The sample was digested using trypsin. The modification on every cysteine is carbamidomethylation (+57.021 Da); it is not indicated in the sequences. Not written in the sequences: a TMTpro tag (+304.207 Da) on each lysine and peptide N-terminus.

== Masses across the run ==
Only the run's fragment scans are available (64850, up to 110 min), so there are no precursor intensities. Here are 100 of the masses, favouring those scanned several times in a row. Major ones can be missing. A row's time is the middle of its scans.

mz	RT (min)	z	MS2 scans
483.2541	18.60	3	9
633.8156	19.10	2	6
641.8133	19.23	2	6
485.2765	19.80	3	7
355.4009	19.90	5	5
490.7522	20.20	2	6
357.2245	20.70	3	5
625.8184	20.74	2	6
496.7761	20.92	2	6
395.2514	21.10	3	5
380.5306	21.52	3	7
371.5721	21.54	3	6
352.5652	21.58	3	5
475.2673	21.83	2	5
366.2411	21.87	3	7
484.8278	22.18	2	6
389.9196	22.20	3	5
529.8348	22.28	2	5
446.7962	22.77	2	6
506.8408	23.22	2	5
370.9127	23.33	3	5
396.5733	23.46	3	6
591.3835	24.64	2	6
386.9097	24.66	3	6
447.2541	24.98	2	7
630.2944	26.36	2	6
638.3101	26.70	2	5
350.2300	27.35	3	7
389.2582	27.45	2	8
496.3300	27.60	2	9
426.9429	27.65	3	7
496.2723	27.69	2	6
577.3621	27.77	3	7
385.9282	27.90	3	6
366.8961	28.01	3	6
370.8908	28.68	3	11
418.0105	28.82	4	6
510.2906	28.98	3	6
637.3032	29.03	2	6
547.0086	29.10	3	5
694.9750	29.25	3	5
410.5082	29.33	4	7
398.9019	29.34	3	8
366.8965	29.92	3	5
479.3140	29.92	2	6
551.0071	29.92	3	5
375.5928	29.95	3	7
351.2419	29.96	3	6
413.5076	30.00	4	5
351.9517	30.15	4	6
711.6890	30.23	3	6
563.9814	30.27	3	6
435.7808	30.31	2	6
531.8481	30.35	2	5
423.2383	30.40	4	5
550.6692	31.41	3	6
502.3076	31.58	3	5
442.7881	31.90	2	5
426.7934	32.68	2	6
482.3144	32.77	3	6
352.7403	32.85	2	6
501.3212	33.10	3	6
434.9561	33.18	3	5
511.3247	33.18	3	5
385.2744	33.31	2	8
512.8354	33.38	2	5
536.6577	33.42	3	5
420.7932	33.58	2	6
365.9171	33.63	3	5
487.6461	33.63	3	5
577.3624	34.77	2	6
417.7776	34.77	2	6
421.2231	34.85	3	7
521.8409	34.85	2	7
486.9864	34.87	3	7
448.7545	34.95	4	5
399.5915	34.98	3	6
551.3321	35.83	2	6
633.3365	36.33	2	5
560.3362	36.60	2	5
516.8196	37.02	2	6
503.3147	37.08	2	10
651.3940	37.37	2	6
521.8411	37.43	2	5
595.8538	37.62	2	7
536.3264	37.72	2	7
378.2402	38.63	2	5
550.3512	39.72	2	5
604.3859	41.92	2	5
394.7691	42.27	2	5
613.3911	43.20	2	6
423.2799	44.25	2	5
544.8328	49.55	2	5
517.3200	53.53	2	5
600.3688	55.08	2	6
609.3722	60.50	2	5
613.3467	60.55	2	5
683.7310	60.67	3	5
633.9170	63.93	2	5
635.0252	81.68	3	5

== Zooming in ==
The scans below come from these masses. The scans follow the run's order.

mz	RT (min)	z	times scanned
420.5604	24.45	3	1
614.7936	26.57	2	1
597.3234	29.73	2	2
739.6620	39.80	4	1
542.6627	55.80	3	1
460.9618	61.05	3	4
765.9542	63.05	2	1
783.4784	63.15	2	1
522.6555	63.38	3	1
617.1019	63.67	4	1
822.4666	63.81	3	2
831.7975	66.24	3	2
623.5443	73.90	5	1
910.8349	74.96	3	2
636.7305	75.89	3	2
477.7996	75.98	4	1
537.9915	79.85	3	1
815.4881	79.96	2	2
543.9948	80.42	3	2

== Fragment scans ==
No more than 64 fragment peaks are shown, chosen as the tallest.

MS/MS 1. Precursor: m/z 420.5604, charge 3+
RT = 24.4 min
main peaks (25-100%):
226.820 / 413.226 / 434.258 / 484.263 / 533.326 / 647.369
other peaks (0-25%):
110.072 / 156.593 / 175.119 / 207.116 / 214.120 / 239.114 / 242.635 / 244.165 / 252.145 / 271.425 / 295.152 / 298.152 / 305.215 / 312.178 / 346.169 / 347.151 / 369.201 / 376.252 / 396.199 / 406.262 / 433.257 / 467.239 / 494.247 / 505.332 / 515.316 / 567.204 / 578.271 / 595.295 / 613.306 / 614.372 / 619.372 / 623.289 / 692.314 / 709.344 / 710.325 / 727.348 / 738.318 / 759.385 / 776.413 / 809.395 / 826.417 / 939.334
Top candidate: EVNEATHR
How sure: 99%
Assignments:
- 175.119: y1+
- 312.178: y2+
- 156.593: y2++
- 413.226: y3+
- 207.116: y3++
- 484.263: y4+
- 242.635: y4++
- 613.306: y5+
- 727.348: y6+
- 826.417: y7+
- 434.258: b1+
- 533.326: b2+
- 647.369: b3+
- 776.413: b4+
- 295.152: y2-NH3+
- 396.199: y3-NH3+
- 467.239: y4-NH3+
- 595.295: y5-H2O+
- 298.152: y5-H2O++
- 709.344: y6-H2O+
- 710.325: y6-NH3+
- 809.395: y7-NH3+
- 515.316: b2-H2O+
- 759.385: b4-NH3+
- 406.262: a1+
- 505.332: a2+
- 619.372: a3+
- 214.120: VN internal
- 239.114: TH internal
- 110.072: H immonium
- 305.215: tag ion

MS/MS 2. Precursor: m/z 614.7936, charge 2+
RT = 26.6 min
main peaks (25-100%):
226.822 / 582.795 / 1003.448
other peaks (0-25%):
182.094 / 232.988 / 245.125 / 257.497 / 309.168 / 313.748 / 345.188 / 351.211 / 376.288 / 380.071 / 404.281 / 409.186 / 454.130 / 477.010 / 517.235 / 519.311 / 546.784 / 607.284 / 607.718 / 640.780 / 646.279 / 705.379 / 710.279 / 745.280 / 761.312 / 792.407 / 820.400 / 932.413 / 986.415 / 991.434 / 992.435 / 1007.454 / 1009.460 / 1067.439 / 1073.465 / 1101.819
Top candidate: VDEGDM(ox)SR
How sure: 90%
Assignments:
- 409.186: y3+
- 710.279: y6+
- 404.281: b1+
- 519.311: b2+
- 705.379: b4+
- 820.400: b5+
- 245.125: y2-NH3+
- 345.188: y3-CH4SO+
- 517.235: y5-CH4SO+
- 646.279: y6-CH4SO+
- 761.312: y7-CH4SO+
- 376.288: a1+
- 792.407: a5+
- 582.795: prec-CH4SO++

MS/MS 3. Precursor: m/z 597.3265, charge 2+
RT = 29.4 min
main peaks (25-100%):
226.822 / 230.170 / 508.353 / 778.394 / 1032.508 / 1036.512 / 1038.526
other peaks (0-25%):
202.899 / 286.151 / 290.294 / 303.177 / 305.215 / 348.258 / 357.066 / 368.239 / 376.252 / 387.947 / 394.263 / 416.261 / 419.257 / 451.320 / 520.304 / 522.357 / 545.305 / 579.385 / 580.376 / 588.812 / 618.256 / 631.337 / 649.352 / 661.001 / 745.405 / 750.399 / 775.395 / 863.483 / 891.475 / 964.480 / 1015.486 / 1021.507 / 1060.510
Top candidate: NTEEIQR
How sure: 99%
Assignments:
- 303.177: y2+
- 416.261: y3+
- 545.305: y4+
- 775.395: y6+
- 419.257: b1+
- 520.304: b2+
- 649.352: b3+
- 778.394: b4+
- 891.475: b5+
- 286.151: y2-NH3+
- 631.337: b3-H2O+
- 750.399: a4+
- 863.483: a5+
- 588.812: prec-NH3++
- 305.215: tag ion

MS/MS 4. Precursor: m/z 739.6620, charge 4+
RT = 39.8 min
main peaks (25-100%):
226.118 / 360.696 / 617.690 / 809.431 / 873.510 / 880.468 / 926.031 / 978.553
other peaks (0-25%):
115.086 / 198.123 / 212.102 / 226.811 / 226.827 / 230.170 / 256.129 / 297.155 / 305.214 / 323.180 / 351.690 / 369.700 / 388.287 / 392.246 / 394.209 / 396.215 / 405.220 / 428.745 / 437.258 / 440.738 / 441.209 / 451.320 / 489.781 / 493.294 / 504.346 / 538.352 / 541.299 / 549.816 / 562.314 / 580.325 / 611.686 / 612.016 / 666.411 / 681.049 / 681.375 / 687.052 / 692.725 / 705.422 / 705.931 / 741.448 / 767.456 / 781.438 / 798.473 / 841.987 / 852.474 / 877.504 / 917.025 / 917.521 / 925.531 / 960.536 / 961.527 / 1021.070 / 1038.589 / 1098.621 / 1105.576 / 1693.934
Top candidate: STSTGAAPQPASNAKPNTQSK
How sure: 99%
Assignments:
- 451.320: y1+
- 538.352: y2+
- 666.411: y3+
- 767.456: y4+
- 978.553: y6+
- 489.781: y6++
- 705.931: y7++
- 741.448: y8++
- 798.473: y9++
- 841.987: y10++
- 877.504: y11++
- 926.031: y12++
- 617.690: y12+++
- 1038.589: y14++
- 692.725: y14+++
- 392.246: b1+
- 493.294: b2+
- 580.325: b3+
- 681.375: b4+
- 809.431: b6+
- 880.468: b7+
- 1105.576: b9+
- 960.536: y6-H2O+
- 961.527: y6-NH3+
- 917.025: y12-H2O++
- 917.521: y12-NH3++
- 562.314: b3-H2O+
- 781.438: a6+
- 852.474: a7+
- 198.123: PQ-CO internal
- 212.102: PN internal
- 226.118: PQ internal
- 256.129: PAS internal
- 297.155: APQ internal
- 394.209: APQP internal
- 441.209: PNTQ internal
- 504.346: AK internal
- 705.422: SNAK internal
- 873.510: PASNAK internal
- 305.214: tag ion

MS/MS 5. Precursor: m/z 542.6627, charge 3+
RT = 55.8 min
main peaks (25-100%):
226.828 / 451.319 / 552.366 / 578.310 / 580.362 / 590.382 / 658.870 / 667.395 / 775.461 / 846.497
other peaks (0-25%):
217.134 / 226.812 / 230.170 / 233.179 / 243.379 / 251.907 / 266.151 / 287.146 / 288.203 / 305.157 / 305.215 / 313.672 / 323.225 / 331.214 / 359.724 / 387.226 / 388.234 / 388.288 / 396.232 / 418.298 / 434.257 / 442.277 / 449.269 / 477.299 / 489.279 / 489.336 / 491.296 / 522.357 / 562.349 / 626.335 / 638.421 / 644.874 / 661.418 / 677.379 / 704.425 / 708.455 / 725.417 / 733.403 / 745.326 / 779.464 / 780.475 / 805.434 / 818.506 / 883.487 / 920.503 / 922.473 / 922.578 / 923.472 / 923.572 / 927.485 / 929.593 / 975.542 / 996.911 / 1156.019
Top candidate: TALAGGAISEK
How sure: 99%
Assignments:
- 451.319: y1+
- 580.362: y2+
- 667.395: y3+
- 780.475: y4+
- 477.299: b2+
- 590.382: b3+
- 661.418: b4+
- 775.461: b6+
- 846.497: b7+
- 562.349: y2-H2O+
- 818.506: a7+
- 305.215: tag ion

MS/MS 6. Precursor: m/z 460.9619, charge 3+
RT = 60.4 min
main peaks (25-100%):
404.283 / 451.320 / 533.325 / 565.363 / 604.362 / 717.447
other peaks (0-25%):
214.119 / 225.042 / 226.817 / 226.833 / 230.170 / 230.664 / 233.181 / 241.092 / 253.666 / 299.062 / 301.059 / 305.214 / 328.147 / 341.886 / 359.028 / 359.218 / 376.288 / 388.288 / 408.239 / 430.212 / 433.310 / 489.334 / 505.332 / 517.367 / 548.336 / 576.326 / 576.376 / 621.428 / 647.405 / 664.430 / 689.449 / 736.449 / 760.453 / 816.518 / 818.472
Top candidate: VEAIVNK
How sure: 98%
Assignments:
- 451.320: y1+
- 565.363: y2+
- 664.430: y3+
- 404.283: b1+
- 533.325: b2+
- 604.362: b3+
- 717.447: b4+
- 816.518: b5+
- 433.310: y1-H2O+
- 548.336: y2-NH3+
- 647.405: y3-NH3+
- 376.288: a1+
- 505.332: a2+
- 689.449: a4+
- 214.119: VN internal
- 305.214: tag ion

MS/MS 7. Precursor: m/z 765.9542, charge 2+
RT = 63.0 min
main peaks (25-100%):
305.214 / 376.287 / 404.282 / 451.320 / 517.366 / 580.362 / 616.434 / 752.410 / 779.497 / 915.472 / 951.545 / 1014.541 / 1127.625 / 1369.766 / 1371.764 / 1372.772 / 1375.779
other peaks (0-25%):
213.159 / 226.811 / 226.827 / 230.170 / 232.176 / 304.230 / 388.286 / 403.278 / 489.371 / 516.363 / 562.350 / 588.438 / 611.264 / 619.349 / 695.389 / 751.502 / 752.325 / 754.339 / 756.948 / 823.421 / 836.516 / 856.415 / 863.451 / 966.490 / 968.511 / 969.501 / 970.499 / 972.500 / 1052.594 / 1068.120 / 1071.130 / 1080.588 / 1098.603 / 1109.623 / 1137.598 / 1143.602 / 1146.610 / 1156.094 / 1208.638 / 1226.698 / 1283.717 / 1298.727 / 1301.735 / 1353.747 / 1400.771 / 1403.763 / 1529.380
Top candidate: VLVYGDEK
How sure: 99%
Assignments:
- 451.320: y1+
- 580.362: y2+
- 695.389: y3+
- 752.410: y4+
- 915.472: y5+
- 1014.541: y6+
- 1127.625: y7+
- 404.282: b1+
- 517.366: b2+
- 616.434: b3+
- 779.497: b4+
- 836.516: b5+
- 951.545: b6+
- 1080.588: b7+
- 562.350: y2-H2O+
- 1109.623: y7-H2O+
- 376.287: a1+
- 489.371: a2+
- 588.438: a3+
- 751.502: a4+
- 1052.594: a7+
- 756.948: prec-H2O++
- 213.159: LV internal
- 305.214: tag ion

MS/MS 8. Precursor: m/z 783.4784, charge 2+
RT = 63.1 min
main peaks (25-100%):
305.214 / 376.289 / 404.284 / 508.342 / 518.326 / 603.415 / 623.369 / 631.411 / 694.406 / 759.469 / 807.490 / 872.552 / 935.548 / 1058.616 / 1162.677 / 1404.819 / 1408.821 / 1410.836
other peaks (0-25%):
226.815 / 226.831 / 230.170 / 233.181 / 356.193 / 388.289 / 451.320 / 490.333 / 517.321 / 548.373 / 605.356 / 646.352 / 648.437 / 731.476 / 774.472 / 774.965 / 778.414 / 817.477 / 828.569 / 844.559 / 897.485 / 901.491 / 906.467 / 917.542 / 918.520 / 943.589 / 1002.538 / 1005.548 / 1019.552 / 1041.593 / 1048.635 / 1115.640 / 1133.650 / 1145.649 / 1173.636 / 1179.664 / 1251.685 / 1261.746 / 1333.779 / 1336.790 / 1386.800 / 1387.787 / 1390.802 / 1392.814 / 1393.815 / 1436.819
Top candidate: VNIQIADGK
How sure: 99%
Assignments:
- 451.320: y1+
- 508.342: y2+
- 623.369: y3+
- 694.406: y4+
- 807.490: y5+
- 935.548: y6+
- 1048.635: y7+
- 1162.677: y8+
- 404.284: b1+
- 518.326: b2+
- 631.411: b3+
- 759.469: b4+
- 872.552: b5+
- 943.589: b6+
- 1058.616: b7+
- 1115.640: b8+
- 605.356: y3-H2O+
- 917.542: y6-H2O+
- 918.520: y6-NH3+
- 1145.649: y8-NH3+
- 1041.593: b7-NH3+
- 376.289: a1+
- 490.333: a2+
- 603.415: a3+
- 731.476: a4+
- 844.559: a5+
- 774.472: prec-H2O++
- 774.965: prec-NH3++
- 356.193: NIQ internal
- 305.214: tag ion

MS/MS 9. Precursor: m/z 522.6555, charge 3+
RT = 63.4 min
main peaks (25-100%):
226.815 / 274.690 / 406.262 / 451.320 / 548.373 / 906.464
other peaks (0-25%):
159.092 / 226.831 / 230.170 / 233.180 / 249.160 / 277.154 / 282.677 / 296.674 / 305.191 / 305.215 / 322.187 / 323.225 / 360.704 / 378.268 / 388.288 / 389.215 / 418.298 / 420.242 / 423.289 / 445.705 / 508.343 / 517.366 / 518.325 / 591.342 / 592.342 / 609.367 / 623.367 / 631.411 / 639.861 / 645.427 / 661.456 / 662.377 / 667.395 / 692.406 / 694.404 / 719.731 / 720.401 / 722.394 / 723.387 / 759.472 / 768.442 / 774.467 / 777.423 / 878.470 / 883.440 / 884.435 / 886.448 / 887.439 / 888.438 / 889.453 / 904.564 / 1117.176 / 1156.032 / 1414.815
The same neutral mass as scan 8, at another charge and at about the same time. The peaks in common include that scan's b2+, b3+, b4+, y1+, y2+, y3+ and y4+.
Top candidate: VNIQIADGK
How sure: 99%
Assignments:
- 451.320: y1+
- 508.343: y2+
- 623.367: y3+
- 694.404: y4+
- 518.325: b2+
- 631.411: b3+
- 759.472: b4+
- 305.215: tag ion

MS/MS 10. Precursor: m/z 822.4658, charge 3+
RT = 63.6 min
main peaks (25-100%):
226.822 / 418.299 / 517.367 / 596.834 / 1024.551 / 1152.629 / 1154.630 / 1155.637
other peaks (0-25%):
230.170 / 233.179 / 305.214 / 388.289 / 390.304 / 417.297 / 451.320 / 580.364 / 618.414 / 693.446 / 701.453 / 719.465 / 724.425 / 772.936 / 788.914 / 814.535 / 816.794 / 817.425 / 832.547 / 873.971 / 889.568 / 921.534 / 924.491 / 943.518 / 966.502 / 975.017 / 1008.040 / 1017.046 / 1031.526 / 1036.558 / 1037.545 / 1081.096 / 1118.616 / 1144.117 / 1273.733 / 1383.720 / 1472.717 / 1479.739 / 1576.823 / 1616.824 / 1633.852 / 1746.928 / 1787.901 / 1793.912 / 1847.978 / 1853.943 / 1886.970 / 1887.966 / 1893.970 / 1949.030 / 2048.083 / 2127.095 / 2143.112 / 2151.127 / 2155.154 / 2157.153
Top candidate: IVTTLGPATDRDNNLEK
How sure: 99%
Assignments:
- 451.320: y1+
- 580.364: y2+
- 693.446: y3+
- 921.534: y5+
- 1036.558: y6+
- 596.834: y7++
- 1576.823: y11+
- 788.914: y11++
- 1633.852: y12+
- 817.425: y12++
- 1746.928: y13+
- 873.971: y13++
- 1847.978: y14+
- 924.491: y14++
- 1949.030: y15+
- 975.017: y15++
- 2048.083: y16+
- 1024.551: y16++
- 418.299: b1+
- 517.367: b2+
- 618.414: b3+
- 719.465: b4+
- 832.547: b5+
- 889.568: b6+
- 1273.733: b10+
- 772.936: b12++
- 943.518: b15++
- 1008.040: b16++
- 1616.824: y12-NH3+
- 966.502: y15-NH3++
- 701.453: b4-H2O+
- 814.535: b5-H2O+
- 390.304: a1+
- 816.794: prec-NH3+++
- 305.214: tag ion

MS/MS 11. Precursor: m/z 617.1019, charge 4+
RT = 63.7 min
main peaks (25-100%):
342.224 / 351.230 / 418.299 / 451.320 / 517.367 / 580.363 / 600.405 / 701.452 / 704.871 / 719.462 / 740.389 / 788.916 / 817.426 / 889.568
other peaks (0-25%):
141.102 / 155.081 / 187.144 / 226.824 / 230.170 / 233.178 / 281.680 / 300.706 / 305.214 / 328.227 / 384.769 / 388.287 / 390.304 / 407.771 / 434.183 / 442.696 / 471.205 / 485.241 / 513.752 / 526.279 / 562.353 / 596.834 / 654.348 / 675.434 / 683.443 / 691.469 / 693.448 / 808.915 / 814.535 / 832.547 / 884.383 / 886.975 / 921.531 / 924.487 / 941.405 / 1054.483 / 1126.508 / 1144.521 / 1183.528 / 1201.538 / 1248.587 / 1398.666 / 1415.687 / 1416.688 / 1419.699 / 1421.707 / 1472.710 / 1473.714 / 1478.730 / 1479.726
The same neutral mass as scan 10, in a different charge state and at about the same time. Recurring here: that scan's y1+, y2+, y3+, y5+, y7++, y11++, y12++ and y14++.
Top candidate: IVTTLGPATDRDNNLEK
How sure: 99%
Assignments:
- 451.320: y1+
- 580.363: y2+
- 693.448: y3+
- 921.531: y5+
- 596.834: y7++
- 654.348: y8++
- 704.871: y9++
- 740.389: y10++
- 788.916: y11++
- 526.279: y11+++
- 817.426: y12++
- 924.487: y14++
- 418.299: b1+
- 517.367: b2+
- 719.462: b4+
- 832.547: b5+
- 889.568: b6+
- 886.975: b14++
- 562.353: y2-H2O+
- 281.680: y2-H2O++
- 675.434: y3-H2O+
- 808.915: y12-NH3++
- 600.405: b3-H2O+
- 701.452: b4-H2O+
- 814.535: b5-H2O+
- 390.304: a1+
- 691.469: a4+
- 155.081: GP internal
- 305.214: tag ion

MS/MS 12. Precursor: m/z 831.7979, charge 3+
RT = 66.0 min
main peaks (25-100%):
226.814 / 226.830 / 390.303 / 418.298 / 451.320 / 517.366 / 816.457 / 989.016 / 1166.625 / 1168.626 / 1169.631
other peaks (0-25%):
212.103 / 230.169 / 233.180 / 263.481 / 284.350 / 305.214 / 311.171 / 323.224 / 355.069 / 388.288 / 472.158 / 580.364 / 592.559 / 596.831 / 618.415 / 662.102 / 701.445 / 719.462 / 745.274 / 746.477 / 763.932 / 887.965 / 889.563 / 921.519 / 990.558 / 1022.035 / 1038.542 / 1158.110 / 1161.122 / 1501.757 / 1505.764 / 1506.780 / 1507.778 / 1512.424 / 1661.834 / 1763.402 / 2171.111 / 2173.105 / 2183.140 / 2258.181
Relative to scan 11, the neutral mass is about 27.99 Da heavier. Recurring here: scan 11's b1+, b2+, b4+, b6+, y1+, y2+, y5+ and y7++.
Top candidate: IVTTLGPAT(fo)DRDNNLEK
How sure: 85%
Other contenders: something unlisted, 15%
Assignments:
- 451.320: y1+
- 580.364: y2+
- 921.519: y5+
- 596.831: y7++
- 1507.778: y10+
- 1661.834: y12+
- 887.965: y13++
- 989.016: y15++
- 1038.542: y16++
- 418.298: b1+
- 517.366: b2+
- 618.415: b3+
- 719.462: b4+
- 889.563: b6+
- 1022.035: b16++
- 701.445: b4-H2O+
- 390.303: a1+
- 305.214: tag ion

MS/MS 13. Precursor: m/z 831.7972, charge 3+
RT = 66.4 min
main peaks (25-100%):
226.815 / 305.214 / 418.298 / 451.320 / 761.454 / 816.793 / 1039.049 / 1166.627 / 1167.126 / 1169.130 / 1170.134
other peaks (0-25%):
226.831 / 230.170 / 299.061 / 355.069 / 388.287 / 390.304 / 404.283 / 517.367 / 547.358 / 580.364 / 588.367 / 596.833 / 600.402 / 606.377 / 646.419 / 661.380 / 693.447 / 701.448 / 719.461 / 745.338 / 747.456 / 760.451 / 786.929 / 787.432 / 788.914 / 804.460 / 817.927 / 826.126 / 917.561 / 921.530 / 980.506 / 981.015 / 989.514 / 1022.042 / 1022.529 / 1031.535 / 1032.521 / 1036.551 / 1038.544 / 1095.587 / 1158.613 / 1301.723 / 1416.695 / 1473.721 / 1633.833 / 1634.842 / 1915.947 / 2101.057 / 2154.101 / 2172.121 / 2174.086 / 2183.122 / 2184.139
Top candidate: IVTT(fo)LGPATDRDNNLEK
How sure: 30%
Other contenders: IVT(fo)TLGPATDRDNNLEK, 15%; something unlisted, 55%
Assignments for the leading candidate:
- 451.320: y1+
- 580.364: y2+
- 693.447: y3+
- 921.530: y5+
- 1036.551: y6+
- 596.833: y7++
- 788.914: y11++
- 1633.833: y12+
- 1038.544: y16++
- 418.298: b1+
- 517.367: b2+
- 747.456: b4+
- 917.561: b6+
- 1301.723: b10+
- 786.929: b12++
- 1022.042: b16++
- 980.506: y15-NH3++
- 600.402: b3-H2O+
- 390.304: a1+
- 719.461: a4+
- 826.126: prec-NH3+++
- 305.214: tag ion
- 787.432: b12++ isotope
- 981.015: y15-NH3++ isotope
- 1634.842: y12+ isotope

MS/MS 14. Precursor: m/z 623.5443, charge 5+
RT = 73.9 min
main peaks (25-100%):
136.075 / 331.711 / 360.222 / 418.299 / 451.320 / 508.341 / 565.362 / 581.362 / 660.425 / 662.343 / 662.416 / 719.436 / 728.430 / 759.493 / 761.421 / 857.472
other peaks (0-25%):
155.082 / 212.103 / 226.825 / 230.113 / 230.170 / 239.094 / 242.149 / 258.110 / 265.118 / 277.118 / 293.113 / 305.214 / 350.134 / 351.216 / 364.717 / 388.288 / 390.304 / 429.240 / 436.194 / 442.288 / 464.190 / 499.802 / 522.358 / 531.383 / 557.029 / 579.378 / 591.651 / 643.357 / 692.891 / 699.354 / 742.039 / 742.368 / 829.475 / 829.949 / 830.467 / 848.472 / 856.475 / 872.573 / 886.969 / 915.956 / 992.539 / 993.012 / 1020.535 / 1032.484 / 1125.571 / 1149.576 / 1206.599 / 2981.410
Top candidate: ILEVLQEPDNHHVSAEDLYKR
How sure: 99%
Assignments:
- 442.288: y4++
- 499.802: y5++
- 643.357: y8++
- 429.240: y8+++
- 692.891: y9++
- 761.421: y10++
- 829.949: y11++
- 886.969: y12++
- 591.651: y12+++
- 993.012: y14++
- 662.343: y14+++
- 418.299: b1+
- 531.383: b2+
- 660.425: b3+
- 759.493: b4+
- 872.573: b5+
- 390.304: a1+
- 464.190: PDNH internal
- 136.075: Y immonium
- 305.214: tag ion
Probable second peptide in the scan: IYFEYEGPGGK, charge 3, m/z 623.34; its peaks: y1+ 451.320, y2+ 508.341, y3+ 565.362, b2+ 581.362, y4+ 662.416, y5+ 719.436, b3+ 728.430, b4+ 857.472, b5+ 1020.535, b6+ 1149.576, b7+ 1206.599

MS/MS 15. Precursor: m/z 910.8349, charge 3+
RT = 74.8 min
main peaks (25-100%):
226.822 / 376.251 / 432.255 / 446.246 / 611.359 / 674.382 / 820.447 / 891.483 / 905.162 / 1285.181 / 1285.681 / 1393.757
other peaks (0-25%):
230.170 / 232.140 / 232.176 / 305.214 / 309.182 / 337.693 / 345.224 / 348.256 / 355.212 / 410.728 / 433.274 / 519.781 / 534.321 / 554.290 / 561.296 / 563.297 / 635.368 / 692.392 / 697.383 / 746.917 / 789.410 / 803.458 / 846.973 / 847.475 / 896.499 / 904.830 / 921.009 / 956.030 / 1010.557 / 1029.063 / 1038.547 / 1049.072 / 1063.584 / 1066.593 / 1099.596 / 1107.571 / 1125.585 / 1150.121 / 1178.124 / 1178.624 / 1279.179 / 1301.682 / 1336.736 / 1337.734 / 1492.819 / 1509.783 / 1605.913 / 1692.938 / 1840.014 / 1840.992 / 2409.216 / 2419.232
Top candidate: AGTTGQAFSLVGDKDIESLGR
How sure: 99%
Assignments:
- 232.140: y2+
- 345.224: y3+
- 432.255: y4+
- 561.296: y5+
- 674.382: y6+
- 337.693: y6++
- 789.410: y7+
- 611.359: y8++
- 1336.736: y9+
- 1393.757: y10+
- 697.383: y10++
- 1492.819: y11+
- 746.917: y11++
- 1605.913: y12+
- 803.458: y12++
- 1692.938: y13+
- 846.973: y13++
- 1840.014: y14+
- 956.030: y15++
- 1178.124: y20++
- 376.251: b1+
- 433.274: b2+
- 534.321: b3+
- 635.368: b4+
- 692.392: b5+
- 820.447: b6+
- 891.483: b7+
- 1038.547: b8+
- 1125.585: b9+
- 1337.734: b11+
- 1509.783: b13+
- 1029.063: b15++
- 1150.121: b17++
- 1107.571: b9-H2O+
- 348.256: a1+
- 1010.557: a8+
- 904.830: prec-H2O+++
- 905.162: prec-NH3+++
- 305.214: tag ion
- 847.475: y13++ isotope
- 1178.624: y20++ isotope

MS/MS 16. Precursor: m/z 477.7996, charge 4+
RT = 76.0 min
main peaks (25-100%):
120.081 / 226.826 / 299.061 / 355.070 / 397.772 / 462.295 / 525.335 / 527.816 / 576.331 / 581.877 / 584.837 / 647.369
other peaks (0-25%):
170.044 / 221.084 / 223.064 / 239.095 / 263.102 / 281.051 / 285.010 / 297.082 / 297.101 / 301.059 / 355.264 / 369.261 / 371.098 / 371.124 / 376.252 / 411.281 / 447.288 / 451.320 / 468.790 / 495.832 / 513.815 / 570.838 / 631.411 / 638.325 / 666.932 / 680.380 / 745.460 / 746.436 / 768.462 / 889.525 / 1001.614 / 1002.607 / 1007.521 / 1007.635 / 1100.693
Top candidate: AAEAVIIDTIRK
How sure: 99%
Assignments:
- 451.320: y1+
- 411.281: y4++
- 468.790: y5++
- 525.335: y6++
- 581.877: y7++
- 631.411: y8++
- 666.932: y9++
- 376.252: b1+
- 447.288: b2+
- 576.331: b3+
- 647.369: b4+
- 746.436: b5+

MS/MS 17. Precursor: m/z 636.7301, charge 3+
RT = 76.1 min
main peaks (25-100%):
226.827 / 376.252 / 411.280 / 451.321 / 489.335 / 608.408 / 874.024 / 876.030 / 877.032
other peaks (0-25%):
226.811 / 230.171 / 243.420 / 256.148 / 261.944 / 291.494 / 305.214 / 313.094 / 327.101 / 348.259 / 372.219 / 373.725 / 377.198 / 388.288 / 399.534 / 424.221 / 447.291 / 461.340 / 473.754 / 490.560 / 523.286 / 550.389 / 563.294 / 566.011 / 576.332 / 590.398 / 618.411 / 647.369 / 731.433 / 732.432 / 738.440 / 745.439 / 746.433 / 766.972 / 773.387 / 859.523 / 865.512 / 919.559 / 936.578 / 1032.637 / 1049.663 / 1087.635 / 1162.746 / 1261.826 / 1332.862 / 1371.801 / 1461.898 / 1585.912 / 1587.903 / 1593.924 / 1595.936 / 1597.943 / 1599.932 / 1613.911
The same neutral mass as scan 16, at another charge and at about the same time. The peaks in common include that scan's b1+, b2+, b3+, b4+, b5+, y1+ and y4++.
Top candidate: AAEAVIIDTIRK
How sure: 99%
Assignments:
- 451.321: y1+
- 411.280: y4++
- 936.578: y5+
- 1049.663: y6+
- 1162.746: y7+
- 1261.826: y8+
- 1332.862: y9+
- 1461.898: y10+
- 766.972: y11++
- 376.252: b1+
- 447.291: b2+
- 576.332: b3+
- 647.369: b4+
- 746.433: b5+
- 859.523: b6+
- 1087.635: b8+
- 590.398: y2-NH3+
- 919.559: y5-NH3+
- 1032.637: y6-NH3+
- 348.259: a1+
- 305.214: tag ion

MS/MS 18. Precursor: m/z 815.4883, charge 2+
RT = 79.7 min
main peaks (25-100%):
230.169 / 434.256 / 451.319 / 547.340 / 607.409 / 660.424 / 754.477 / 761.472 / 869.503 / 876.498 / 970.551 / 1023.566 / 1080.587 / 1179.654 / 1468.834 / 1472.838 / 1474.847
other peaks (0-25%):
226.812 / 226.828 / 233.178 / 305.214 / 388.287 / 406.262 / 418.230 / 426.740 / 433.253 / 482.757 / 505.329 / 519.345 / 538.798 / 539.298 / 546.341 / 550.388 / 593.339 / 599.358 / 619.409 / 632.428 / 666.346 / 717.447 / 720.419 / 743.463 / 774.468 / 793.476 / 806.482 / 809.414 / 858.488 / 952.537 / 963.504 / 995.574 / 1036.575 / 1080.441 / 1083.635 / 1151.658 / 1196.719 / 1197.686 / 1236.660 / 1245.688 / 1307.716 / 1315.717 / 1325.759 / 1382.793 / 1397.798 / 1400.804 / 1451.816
Top candidate: ELITDFGVK
How sure: 99%
Assignments:
- 451.319: y1+
- 550.388: y2+
- 607.409: y3+
- 754.477: y4+
- 869.503: y5+
- 970.551: y6+
- 1083.635: y7+
- 1196.719: y8+
- 434.256: b1+
- 547.340: b2+
- 660.424: b3+
- 761.472: b4+
- 876.498: b5+
- 1023.566: b6+
- 1080.587: b7+
- 1179.654: b8+
- 426.740: y5-NH3++
- 952.537: y6-H2O+
- 743.463: b4-H2O+
- 858.488: b5-H2O+
- 406.262: a1+
- 519.345: a2+
- 632.428: a3+
- 995.574: a6+
- 1151.658: a8+
- 806.482: prec-H2O++
- 305.214: tag ion

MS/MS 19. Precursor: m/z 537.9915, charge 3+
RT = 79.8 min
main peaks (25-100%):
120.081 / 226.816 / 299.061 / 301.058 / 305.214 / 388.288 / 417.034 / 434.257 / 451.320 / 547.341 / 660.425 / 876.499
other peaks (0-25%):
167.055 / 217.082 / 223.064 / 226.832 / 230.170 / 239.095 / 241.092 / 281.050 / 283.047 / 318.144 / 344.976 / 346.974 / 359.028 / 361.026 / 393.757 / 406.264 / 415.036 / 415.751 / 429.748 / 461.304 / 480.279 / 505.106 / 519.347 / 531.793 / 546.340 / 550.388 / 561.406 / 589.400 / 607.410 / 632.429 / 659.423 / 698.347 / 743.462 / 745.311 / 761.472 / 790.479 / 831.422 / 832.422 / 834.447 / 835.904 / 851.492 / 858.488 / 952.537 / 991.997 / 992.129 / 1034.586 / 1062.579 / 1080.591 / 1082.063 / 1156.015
Compared with scan 18, the neutral mass is about 18.01 Da lighter. Recurring here: scan 18's b1+, b2+, b3+, b4+, y1+, y2+ and y3+. Shifted by that mass: that scan's b5+ to 858.488, b7+ to 1062.579, y5+ to 851.492, y6+ to 952.537.
Top candidate: ELITD(-h2o)FGVK
How sure: 50%
Other contenders: something unlisted, 50%
Assignments:
- 451.320: y1+
- 550.388: y2+
- 607.410: y3+
- 851.492: y5+
- 952.537: y6+
- 434.257: b1+
- 547.341: b2+
- 660.425: b3+
- 761.472: b4+
- 858.488: b5+
- 1062.579: b7+
- 589.400: y3-H2O+
- 743.462: b4-H2O+
- 406.264: a1+
- 519.347: a2+
- 632.429: a3+
- 1034.586: a7+
- 120.081: F immonium
- 305.214: tag ion

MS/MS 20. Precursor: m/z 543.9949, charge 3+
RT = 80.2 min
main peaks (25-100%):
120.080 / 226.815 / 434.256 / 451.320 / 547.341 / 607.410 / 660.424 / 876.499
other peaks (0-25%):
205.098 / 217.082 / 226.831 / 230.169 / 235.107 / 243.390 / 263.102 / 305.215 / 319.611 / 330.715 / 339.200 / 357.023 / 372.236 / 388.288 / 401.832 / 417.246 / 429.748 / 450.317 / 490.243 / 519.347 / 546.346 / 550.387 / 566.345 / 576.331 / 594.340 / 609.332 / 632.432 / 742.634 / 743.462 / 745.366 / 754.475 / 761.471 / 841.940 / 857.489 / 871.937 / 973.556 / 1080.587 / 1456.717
Same neutral mass as scan 18, in a different charge state. The peaks in common include that scan's b3+, b4+, b5+, b7+, y1+, y2+, y3+ and y4+.
Top candidate: ELITDFGVK
How sure: 99%
Assignments:
- 451.320: y1+
- 550.387: y2+
- 607.410: y3+
- 754.475: y4+
- 434.256: b1+
- 547.341: b2+
- 660.424: b3+
- 761.471: b4+
- 876.499: b5+
- 1080.587: b7+
- 743.462: b4-H2O+
- 519.347: a2+
- 632.432: a3+
- 205.098: FG internal
- 217.082: TD internal
- 235.107: DF-CO internal
- 263.102: DF internal
- 120.080: F immonium
- 305.215: tag ion

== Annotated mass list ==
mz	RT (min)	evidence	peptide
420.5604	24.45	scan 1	EVNEATHR
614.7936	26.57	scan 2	VDEGDM(ox)SR
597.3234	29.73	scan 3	NTEEIQR
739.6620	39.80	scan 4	STSTGAAPQPASNAKPNTQSK
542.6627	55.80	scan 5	TALAGGAISEK
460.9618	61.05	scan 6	VEAIVNK
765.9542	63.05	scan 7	VLVYGDEK
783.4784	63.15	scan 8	VNIQIADGK
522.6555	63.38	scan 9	VNIQIADGK
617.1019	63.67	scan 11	IVTTLGPATDRDNNLEK
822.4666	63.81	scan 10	IVTTLGPATDRDNNLEK
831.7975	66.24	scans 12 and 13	IVTTLGPAT(fo)DRDNNLEK
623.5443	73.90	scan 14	ILEVLQEPDNHHVSAEDLYKR
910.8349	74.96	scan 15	AGTTGQAFSLVGDKDIESLGR
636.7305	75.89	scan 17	AAEAVIIDTIRK
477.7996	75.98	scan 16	AAEAVIIDTIRK
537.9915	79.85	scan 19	ELITD(-h2o)FGVK (uncertain)
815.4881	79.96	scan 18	ELITDFGVK
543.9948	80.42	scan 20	ELITDFGVK